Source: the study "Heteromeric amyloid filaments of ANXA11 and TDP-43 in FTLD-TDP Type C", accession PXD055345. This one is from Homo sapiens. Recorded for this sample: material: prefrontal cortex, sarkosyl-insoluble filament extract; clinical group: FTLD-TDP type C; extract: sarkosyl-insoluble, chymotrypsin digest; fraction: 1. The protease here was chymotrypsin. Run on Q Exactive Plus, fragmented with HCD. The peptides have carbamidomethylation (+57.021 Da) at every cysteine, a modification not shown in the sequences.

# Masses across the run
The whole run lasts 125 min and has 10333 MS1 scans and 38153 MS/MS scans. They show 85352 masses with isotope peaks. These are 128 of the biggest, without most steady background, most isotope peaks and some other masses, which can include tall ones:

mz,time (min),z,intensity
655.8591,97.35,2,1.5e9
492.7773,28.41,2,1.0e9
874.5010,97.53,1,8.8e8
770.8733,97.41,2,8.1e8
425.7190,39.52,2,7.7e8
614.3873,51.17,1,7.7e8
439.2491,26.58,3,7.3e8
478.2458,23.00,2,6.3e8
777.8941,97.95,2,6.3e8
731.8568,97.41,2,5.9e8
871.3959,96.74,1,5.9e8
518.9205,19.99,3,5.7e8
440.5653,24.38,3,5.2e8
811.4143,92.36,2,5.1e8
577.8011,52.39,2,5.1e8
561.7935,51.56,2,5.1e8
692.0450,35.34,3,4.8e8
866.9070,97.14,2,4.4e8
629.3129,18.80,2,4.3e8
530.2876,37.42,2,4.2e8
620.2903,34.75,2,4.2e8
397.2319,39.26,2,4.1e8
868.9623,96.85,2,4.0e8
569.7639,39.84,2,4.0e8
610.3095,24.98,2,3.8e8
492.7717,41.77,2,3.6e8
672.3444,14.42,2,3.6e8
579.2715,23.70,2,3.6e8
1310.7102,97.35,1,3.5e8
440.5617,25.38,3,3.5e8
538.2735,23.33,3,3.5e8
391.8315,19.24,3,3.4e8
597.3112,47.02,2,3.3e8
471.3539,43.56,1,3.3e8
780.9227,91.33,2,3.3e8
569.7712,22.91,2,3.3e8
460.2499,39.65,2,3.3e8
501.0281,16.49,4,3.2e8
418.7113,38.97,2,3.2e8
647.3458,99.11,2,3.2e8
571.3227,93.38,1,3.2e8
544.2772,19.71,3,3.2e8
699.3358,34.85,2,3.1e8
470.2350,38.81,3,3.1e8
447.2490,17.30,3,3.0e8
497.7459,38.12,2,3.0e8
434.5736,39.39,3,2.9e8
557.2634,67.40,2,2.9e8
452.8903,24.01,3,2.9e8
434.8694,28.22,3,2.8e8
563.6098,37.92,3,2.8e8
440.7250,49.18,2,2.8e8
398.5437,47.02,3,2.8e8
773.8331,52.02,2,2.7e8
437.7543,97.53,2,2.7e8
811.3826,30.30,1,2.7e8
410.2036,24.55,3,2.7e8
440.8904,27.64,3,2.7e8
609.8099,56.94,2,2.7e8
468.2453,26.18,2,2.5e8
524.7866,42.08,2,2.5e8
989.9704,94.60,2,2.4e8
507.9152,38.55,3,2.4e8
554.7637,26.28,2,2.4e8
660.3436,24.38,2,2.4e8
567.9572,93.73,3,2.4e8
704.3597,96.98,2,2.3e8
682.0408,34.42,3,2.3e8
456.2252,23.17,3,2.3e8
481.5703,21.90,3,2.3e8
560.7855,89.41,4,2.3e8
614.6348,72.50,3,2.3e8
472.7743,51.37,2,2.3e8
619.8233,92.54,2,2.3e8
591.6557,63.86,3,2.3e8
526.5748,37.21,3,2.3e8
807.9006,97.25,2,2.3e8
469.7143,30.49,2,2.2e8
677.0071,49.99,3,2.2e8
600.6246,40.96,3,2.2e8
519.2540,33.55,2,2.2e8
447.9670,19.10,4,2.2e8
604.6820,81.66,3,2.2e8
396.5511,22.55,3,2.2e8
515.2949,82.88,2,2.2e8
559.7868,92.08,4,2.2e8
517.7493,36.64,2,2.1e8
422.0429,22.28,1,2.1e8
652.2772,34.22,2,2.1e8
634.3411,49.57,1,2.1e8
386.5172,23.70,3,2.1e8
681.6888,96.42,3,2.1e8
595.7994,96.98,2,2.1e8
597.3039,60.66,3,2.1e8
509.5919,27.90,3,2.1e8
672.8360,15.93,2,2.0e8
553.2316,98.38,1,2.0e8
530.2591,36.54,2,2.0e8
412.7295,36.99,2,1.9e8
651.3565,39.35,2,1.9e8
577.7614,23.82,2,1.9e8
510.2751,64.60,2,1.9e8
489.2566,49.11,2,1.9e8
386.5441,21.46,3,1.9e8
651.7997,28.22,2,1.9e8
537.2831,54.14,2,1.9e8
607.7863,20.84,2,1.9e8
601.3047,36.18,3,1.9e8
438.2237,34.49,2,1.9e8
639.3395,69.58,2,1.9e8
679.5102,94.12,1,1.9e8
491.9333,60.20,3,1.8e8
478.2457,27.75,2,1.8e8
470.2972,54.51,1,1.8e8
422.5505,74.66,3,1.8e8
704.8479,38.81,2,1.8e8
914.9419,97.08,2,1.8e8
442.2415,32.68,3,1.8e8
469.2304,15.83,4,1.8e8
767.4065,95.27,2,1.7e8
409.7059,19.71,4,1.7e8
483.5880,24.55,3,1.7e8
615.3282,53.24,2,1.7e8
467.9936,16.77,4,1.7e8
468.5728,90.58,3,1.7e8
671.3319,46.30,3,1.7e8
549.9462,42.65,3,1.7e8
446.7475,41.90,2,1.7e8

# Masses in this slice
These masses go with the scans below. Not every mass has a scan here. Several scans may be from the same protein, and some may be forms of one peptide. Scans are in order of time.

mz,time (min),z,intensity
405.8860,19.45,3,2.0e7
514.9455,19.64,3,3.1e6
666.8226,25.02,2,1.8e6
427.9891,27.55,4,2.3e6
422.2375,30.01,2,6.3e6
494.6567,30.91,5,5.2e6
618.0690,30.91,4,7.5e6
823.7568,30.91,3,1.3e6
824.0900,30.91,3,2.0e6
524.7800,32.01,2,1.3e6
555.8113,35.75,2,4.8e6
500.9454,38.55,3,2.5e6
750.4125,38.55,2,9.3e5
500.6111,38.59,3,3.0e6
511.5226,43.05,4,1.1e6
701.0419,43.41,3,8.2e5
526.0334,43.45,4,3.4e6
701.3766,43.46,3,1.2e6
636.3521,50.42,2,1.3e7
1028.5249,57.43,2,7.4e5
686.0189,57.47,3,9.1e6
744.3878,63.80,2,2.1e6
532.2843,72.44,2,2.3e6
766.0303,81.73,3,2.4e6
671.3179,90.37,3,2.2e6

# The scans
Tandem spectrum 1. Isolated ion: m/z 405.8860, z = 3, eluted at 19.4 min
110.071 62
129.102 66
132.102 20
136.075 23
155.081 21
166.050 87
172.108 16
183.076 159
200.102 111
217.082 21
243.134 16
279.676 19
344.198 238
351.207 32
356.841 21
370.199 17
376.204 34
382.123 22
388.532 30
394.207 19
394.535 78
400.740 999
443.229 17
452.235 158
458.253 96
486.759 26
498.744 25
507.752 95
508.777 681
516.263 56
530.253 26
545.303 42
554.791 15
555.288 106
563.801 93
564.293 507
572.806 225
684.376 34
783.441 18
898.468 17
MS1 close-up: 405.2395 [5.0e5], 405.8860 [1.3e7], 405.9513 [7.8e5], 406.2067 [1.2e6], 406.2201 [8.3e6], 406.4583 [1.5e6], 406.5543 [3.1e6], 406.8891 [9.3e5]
Best hit: AQTDVRQREL, almost certain, 99%
Source protein: Plectin (PLEC, Q15149)
Fragment annotation: y1 at 132.102, y4 at 545.303, y5++ at 351.207, y6++ at 400.740, y7++ at 458.253, y8++ at 508.777, y9++ at 572.806, b2 at 200.102, y2-H2O at 243.134, y5-NH3 at 684.376, y6-NH3 at 783.441, y7-NH3 at 898.468, y9-H2O++ at 563.801, y9-NH3++ at 564.293, b2-NH3 at 183.076, a2 at 172.108, internal-TD at 217.082

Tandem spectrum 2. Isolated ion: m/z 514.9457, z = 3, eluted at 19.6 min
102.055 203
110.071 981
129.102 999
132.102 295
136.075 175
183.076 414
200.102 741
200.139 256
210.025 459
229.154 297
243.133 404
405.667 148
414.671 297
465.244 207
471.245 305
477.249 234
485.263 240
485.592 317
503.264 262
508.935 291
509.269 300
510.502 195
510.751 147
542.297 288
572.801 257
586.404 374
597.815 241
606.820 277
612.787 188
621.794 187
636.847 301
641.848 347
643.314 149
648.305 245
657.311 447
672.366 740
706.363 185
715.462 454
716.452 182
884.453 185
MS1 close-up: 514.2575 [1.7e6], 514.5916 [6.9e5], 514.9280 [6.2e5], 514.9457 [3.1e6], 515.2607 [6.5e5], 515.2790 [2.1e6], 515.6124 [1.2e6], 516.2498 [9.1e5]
Best hit: AQAKAQAEREAKEL, highly likely, 90%
Source protein: Plectin (PLEC, Q15149)
Fragment annotation: y1 at 132.102, y10++ at 572.801, y11++ at 636.847, y12++ at 672.366, b2 at 200.102, b12++ at 641.848, b13++ at 706.363, y2-H2O at 243.133, b2-NH3 at 183.076, prec-NH3+++ at 509.269, immonium E at 102.055

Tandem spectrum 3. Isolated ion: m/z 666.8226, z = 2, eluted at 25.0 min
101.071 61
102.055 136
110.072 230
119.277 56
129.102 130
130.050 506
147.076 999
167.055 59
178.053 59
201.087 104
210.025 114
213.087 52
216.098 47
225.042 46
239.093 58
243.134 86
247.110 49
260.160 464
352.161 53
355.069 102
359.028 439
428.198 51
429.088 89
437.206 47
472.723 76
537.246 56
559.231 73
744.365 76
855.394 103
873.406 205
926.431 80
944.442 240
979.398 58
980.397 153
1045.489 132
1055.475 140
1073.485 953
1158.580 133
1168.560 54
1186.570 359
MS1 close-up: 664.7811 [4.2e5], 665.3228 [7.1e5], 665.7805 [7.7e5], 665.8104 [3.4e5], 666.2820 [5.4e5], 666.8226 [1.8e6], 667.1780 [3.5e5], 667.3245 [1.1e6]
Best hit: ETAQRSAEAELQ, highly likely, 90%
Source protein: Plectin (PLEC, Q15149)
Fragment annotation: y1 at 147.076, y2 at 260.160, b7 at 744.365, b8 at 873.406, b8++ at 437.206, b9 at 944.442, b9++ at 472.723, b10 at 1073.485, b10++ at 537.246, b11 at 1186.570, y1-NH3 at 130.050, y2-NH3 at 243.134, b2-H2O at 213.087, b8-H2O at 855.394, b8-H2O++ at 428.198, b9-H2O at 926.431, b10-H2O at 1055.475, b11-H2O at 1168.560, a1 at 102.055, a10 at 1045.489, a11 at 1158.580, internal-AE at 201.087, immonium Q at 101.071

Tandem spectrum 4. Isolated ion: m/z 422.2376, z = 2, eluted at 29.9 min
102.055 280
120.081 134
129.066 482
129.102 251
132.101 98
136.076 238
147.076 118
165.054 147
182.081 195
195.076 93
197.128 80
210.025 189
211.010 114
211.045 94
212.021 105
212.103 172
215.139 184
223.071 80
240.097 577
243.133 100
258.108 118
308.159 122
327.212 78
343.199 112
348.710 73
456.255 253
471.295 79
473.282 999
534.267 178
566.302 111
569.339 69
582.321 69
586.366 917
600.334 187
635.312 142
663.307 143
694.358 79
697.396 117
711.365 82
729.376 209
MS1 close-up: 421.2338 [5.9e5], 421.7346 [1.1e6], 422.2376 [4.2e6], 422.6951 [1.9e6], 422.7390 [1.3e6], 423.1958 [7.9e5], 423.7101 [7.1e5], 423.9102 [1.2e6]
Best hit: EQLGRQL, highly likely, 95%
Source protein: Plectin (PLEC, Q15149)
Fragment annotation: y1 at 132.101, y4 at 473.282, y5 at 586.366, b2 at 258.108, y2-NH3 at 243.133, y4-NH3 at 456.255, y5-NH3 at 569.339, y6-NH3 at 697.396, b2-H2O at 240.097, b5-H2O at 566.302, b6-H2O at 694.358, a1 at 102.055, a3 at 343.199, internal-LGR at 327.212

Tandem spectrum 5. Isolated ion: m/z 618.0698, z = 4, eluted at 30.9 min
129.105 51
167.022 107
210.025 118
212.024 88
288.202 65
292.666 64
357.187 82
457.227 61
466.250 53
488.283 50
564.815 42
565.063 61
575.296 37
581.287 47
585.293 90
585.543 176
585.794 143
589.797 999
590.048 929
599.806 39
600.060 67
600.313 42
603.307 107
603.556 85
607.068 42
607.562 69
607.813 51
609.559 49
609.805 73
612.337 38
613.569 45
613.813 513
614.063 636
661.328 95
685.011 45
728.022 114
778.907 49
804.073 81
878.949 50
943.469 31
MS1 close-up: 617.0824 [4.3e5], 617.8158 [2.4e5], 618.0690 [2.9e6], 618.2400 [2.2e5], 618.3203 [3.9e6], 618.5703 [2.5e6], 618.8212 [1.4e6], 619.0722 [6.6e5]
Best hit: RARAEEAEAQKRQAQEEAERL, highly likely, 90%
Source protein: Plectin (PLEC, Q15149)
Fragment annotation: y2 at 288.202, y4 at 488.283, y13++ at 778.907, y15++ at 878.949, y16++ at 943.469, b5++ at 292.666, b6++ at 357.187, b8++ at 457.227, b12+++ at 466.250, b15+++ at 575.296, b17+++ at 661.328, b18+++ at 685.011, b19+++ at 728.022, prec-H2O++++ at 613.569, prec-NH3++++ at 613.813, prec-NH3++++ M+1 at 614.063

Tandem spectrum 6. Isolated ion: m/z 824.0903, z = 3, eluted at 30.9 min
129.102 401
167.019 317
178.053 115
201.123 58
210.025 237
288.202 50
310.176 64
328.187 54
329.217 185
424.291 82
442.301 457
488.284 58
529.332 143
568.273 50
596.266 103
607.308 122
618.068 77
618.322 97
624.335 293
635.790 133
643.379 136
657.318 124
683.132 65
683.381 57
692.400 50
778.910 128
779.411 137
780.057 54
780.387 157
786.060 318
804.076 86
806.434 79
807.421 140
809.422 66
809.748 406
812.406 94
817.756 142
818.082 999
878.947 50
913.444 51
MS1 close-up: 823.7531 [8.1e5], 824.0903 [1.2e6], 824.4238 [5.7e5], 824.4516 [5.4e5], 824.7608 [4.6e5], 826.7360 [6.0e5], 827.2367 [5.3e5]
Best hit: RARAEEAEAQKRQAQEEAERL as its M+1 isotope, about even, 60%
Source protein: Plectin (PLEC, Q15149), if the peptide is right
Fragment annotation: y2 at 288.202, y4 at 488.284, y13++ at 778.910, y15++ at 878.947, b8 at 913.444, prec-H2O+++ at 817.756, prec-NH3+++ at 818.082, y13++ M+1 at 779.411

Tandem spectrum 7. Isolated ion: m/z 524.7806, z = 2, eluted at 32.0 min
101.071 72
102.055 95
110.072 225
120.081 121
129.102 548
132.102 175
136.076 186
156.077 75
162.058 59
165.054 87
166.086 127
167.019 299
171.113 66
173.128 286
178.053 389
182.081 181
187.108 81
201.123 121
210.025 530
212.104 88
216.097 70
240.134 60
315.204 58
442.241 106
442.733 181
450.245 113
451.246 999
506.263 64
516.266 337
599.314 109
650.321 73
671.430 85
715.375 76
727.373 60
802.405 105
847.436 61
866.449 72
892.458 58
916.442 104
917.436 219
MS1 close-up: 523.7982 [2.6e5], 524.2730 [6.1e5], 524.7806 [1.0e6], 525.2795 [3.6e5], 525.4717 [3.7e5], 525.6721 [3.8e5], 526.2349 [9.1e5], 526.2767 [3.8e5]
Best hit: RLEAEAGRF, highly likely, 90%
Source protein: Plectin (PLEC, Q15149)
Fragment annotation: y1 at 166.086, y4 at 450.245, y6 at 650.321, y8 at 892.458, b5 at 599.314, b7 at 727.373, b8++ at 442.241, b8-NH3 at 866.449, prec-NH3++ at 516.266, immonium E at 102.055, immonium F at 120.081

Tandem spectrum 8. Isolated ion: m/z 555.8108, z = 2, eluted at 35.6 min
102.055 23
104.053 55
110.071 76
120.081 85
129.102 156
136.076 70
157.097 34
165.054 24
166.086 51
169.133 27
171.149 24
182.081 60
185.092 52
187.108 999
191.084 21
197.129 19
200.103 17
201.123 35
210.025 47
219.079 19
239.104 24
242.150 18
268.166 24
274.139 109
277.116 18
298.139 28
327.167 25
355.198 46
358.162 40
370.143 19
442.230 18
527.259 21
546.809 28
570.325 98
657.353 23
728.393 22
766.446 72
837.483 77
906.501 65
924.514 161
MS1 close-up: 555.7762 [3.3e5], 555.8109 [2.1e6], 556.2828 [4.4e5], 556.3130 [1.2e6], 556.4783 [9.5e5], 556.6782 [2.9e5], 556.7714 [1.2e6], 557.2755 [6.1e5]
Best hit: KAQLEPVASPA, highly likely, 90%
Source protein: Plectin (PLEC, Q15149)
Fragment annotation: y2 at 187.108, y3 at 274.139, b5 at 570.325, b7 at 766.446, b8 at 837.483, b9 at 924.514, y4-H2O at 327.167, b9-H2O at 906.501, prec-H2O++ at 546.809, internal-SP-CO at 157.097, internal-PV-CO at 169.133, internal-SP at 185.092, internal-PV at 197.129, internal-AQ at 200.103, internal-QL at 242.150, internal-PVA at 268.166, internal-PVAS at 355.198, internal-AQLE at 442.230, immonium E at 102.055

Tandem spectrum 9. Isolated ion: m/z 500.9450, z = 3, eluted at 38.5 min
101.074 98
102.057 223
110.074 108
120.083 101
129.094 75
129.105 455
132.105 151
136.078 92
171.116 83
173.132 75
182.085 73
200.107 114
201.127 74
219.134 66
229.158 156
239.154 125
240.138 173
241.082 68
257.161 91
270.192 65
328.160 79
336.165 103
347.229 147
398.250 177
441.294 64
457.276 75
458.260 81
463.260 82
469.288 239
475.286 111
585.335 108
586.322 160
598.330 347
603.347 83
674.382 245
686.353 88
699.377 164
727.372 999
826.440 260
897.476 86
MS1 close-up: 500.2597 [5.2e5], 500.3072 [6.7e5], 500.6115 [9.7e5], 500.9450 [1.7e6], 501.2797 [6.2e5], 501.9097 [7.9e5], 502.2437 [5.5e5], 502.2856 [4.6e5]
Best hit: RLQAEEVAQQKSL as its M+1 isotope, almost certain, 99%
Source protein: Plectin (PLEC, Q15149)
Fragment annotation: y2 at 219.134, y3 at 347.229, y4 at 475.286, y5 at 603.347, y6 at 674.382, b2 at 270.192, b3 at 398.250, b4 at 469.288, b5 at 598.330, b6 at 727.372, b7 at 826.440, b8 at 897.476, y4-H2O at 457.276, y4-NH3 at 458.260, y5-H2O at 585.335, y5-NH3 at 586.322, a4 at 441.294, a6 at 699.377, internal-QK at 257.161, internal-AQQ at 328.160

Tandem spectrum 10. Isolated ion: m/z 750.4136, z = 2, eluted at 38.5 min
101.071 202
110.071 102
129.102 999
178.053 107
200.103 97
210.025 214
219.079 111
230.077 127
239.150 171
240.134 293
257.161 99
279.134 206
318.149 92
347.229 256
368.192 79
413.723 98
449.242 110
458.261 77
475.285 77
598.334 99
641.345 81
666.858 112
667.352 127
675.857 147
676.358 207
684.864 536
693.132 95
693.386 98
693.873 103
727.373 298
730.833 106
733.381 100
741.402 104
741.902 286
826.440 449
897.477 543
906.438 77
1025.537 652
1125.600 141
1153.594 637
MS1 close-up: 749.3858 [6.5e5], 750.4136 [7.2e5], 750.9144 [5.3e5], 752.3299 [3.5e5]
Best hit: RLQAEEVAQQKSL, almost certain, 99%
Source protein: Plectin (PLEC, Q15149)
Fragment annotation: y3 at 347.229, y4 at 475.285, b5 at 598.334, b6 at 727.373, b7 at 826.440, b7++ at 413.723, b8 at 897.477, b8++ at 449.242, b9 at 1025.537, b10 at 1153.594, b11++ at 641.345, b12++ at 684.864, y4-NH3 at 458.261, b12-H2O++ at 675.857, a10 at 1125.600, prec-H2O++ at 741.402, prec-NH3++ at 741.902, internal-QA at 200.103, internal-QK at 257.161, immonium Q at 101.071, b12-H2O++ M+1 at 676.358

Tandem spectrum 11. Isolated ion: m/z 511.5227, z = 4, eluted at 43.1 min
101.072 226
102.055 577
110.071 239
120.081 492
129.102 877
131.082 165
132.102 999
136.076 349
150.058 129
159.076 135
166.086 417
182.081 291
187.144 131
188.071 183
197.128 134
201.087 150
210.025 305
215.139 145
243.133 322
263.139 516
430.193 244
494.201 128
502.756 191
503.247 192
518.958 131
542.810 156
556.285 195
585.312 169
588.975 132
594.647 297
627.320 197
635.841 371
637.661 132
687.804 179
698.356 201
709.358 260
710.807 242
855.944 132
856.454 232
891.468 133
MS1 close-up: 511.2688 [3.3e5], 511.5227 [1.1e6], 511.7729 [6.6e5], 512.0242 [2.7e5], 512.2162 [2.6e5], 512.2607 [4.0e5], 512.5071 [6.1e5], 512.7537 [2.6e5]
Best hit: QREAAAATQKRQELEAEL as its M+1 isotope, highly likely, 90%
Source protein: Plectin (PLEC, Q15149)
Fragment annotation: y1 at 132.102, b5 at 556.285, b6 at 627.320, b7 at 698.356, b15++ at 855.944, b16++ at 891.468, b16+++ at 594.647, b17+++ at 637.661, y2-H2O at 243.133, a1 at 101.072, immonium E at 102.055, b15++ M+1 at 856.454

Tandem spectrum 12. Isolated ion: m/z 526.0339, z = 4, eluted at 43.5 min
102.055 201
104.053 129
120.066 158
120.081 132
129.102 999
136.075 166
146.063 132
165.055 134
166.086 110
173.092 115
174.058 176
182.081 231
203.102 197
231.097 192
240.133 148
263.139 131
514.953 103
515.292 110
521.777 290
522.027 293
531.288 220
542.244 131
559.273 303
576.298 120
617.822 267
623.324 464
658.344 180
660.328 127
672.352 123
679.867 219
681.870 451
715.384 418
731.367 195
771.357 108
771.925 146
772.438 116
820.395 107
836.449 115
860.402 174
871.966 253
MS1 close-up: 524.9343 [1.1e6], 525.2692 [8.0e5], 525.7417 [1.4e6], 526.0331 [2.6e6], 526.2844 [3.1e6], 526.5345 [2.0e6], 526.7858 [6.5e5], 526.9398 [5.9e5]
Best hit: KTEAEIALKEKEAENERL, almost certain, 99%
Source protein: Plectin (PLEC, Q15149)
Fragment annotation: y4 at 531.288, y5 at 660.328, y6 at 731.367, y7 at 860.402, y10++ at 623.324, y11++ at 679.867, y12++ at 715.384, y13++ at 771.925, y13+++ at 514.953, y14++ at 836.449, y15++ at 871.966, y17+++ at 658.344, b5 at 559.273, b6 at 672.352, b5-NH3 at 542.244, prec-NH3++++ at 521.777, internal-TE-CO at 203.102, internal-TE at 231.097, immonium E at 102.055, y13+++ M+1 at 515.292, prec-NH3++++ M+1 at 522.027

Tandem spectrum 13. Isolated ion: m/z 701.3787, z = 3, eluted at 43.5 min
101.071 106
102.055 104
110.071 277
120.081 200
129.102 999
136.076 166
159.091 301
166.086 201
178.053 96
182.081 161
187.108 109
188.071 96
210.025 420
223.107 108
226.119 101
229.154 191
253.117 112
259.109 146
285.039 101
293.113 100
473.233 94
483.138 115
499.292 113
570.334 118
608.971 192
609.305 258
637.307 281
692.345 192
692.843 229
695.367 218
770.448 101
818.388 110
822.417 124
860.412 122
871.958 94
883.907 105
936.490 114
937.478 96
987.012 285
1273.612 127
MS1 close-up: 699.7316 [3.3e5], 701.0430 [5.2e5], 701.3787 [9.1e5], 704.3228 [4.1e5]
Best hit: KTEAEIALKEKEAENERL as its M+1 isotope, about even, 60%
Source protein: Plectin (PLEC, Q15149), if the peptide is right
Fragment annotation: y7 at 860.412, y15++ at 871.958, y16++ at 936.490, y17++ at 987.012, prec-NH3+++ at 695.367, immonium E at 102.055

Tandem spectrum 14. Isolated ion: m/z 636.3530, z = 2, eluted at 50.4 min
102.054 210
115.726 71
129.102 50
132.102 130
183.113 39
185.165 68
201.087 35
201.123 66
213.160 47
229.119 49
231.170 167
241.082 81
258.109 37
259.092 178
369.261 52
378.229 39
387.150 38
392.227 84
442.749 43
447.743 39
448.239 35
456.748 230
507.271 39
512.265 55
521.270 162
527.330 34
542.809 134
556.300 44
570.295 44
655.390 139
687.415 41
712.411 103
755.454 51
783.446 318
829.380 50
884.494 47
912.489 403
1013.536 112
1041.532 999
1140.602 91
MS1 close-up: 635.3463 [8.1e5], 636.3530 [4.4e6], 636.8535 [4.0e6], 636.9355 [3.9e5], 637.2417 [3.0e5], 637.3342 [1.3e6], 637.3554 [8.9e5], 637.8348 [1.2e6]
Best hit: VIRGTQGAEEVL, almost certain, 99%
Source protein: Plectin (PLEC, Q15149)
Fragment annotation: y1 at 132.102, y2 at 231.170, b2 at 213.160, b3 at 369.261, b5 at 527.330, b6 at 655.390, b7 at 712.411, b8 at 783.446, b8++ at 392.227, b9 at 912.489, b9++ at 456.748, b10 at 1041.532, b10++ at 521.270, b11 at 1140.602, b9-H2O++ at 447.743, b9-NH3++ at 448.239, b10-H2O++ at 512.265, a2 at 185.165, a8 at 755.454, a9 at 884.494, a10 at 1013.536, internal-AE at 201.087, internal-EV-CO at 201.123, internal-EV at 229.119, internal-EE-H2O at 241.082, internal-GAE at 258.109, internal-EE at 259.092, internal-GAEE at 387.150, immonium E at 102.054

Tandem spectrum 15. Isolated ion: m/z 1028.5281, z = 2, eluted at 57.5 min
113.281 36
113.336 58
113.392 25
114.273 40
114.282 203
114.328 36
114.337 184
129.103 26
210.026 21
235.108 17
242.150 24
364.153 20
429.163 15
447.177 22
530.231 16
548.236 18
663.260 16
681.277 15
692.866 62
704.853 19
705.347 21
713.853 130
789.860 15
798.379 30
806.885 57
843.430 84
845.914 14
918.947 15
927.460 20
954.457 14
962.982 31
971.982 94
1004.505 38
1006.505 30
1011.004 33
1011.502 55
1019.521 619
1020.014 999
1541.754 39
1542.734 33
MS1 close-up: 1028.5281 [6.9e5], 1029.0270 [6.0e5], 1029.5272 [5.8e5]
Best hit: QLEATERQRGGAEGELQAL, highly likely, 90%
Source protein: Plectin (PLEC, Q15149)
Fragment annotation: y13++ at 692.866, y16++ at 843.430, b2 at 242.150, b13++ at 713.853, b15++ at 806.885, b17++ at 927.460, b18++ at 962.982, b13-H2O++ at 704.853, b13-NH3++ at 705.347, b15-NH3++ at 798.379, b17-NH3++ at 918.947, b18-NH3++ at 954.457, prec-H2O++ at 1019.521, prec-NH3++ at 1020.014

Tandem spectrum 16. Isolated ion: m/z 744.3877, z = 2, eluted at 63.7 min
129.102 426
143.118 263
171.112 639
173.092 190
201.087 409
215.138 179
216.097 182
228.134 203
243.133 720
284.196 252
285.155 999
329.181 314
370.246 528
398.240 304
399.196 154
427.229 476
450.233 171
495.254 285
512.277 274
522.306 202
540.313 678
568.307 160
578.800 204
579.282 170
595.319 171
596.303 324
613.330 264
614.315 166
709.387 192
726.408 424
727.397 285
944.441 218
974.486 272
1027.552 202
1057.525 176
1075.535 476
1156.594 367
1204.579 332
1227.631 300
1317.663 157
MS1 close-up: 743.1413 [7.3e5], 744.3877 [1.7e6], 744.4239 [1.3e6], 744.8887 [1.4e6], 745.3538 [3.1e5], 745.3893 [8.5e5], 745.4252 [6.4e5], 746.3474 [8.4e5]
Best hit: VALETAQRSAEAEL, almost certain, 99%
Source protein: Plectin (PLEC, Q15149)
Fragment annotation: y9 at 974.486, y10 at 1075.535, y11 at 1204.579, y12 at 1317.663, b2 at 171.112, b3 at 284.196, b10 at 1027.552, b11 at 1156.594, b11++ at 578.800, b12 at 1227.631, b12++ at 614.315, y2-H2O at 243.133, y10-H2O at 1057.525, a2 at 143.118

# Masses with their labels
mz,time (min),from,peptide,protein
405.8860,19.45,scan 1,AQTDVRQREL,PLEC
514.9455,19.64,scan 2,AQAKAQAEREAKEL,PLEC
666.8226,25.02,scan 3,ETAQRSAEAELQ,PLEC
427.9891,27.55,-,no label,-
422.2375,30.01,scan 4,EQLGRQL,PLEC
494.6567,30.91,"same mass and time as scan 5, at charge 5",RARAEEAEAQKRQAQEEAERL,PLEC
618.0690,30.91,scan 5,RARAEEAEAQKRQAQEEAERL,PLEC
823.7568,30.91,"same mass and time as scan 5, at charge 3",RARAEEAEAQKRQAQEEAERL,PLEC
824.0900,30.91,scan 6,RARAEEAEAQKRQAQEEAERL as its M+1 isotope (uncertain),"PLEC, if the peptide is right"
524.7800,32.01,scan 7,RLEAEAGRF,PLEC
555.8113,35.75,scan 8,KAQLEPVASPA,PLEC
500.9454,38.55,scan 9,RLQAEEVAQQKSL as its M+1 isotope,PLEC
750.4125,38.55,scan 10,RLQAEEVAQQKSL,PLEC
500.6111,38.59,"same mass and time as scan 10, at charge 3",RLQAEEVAQQKSL,PLEC
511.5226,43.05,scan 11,QREAAAATQKRQELEAEL as its M+1 isotope,PLEC
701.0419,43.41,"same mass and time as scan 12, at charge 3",KTEAEIALKEKEAENERL,PLEC
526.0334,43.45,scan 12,KTEAEIALKEKEAENERL,PLEC
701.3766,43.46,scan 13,KTEAEIALKEKEAENERL as its M+1 isotope (uncertain),"PLEC, if the peptide is right"
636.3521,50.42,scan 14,VIRGTQGAEEVL,PLEC
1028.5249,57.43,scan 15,QLEATERQRGGAEGELQAL,PLEC
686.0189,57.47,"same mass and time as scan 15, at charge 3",QLEATERQRGGAEGELQAL,PLEC
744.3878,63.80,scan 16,VALETAQRSAEAEL,PLEC
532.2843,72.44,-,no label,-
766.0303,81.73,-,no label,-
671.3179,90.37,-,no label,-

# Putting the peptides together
- Scans 1, 2, 3, 4, 5, 7, 8, 9, 10, 11, 12, 14, 15 and 16: 13 peptides of Plectin (PLEC, Q15149). These scans cover residues 1231-1242, 1330-1346, 1427-1437, 1517-1530, 1597-1636, 1702-1716, 1782-1794, 1877-1894, 1925-1933 and 1986-2003 of its 4684 residues. Scans 6 and 13 may belong here too.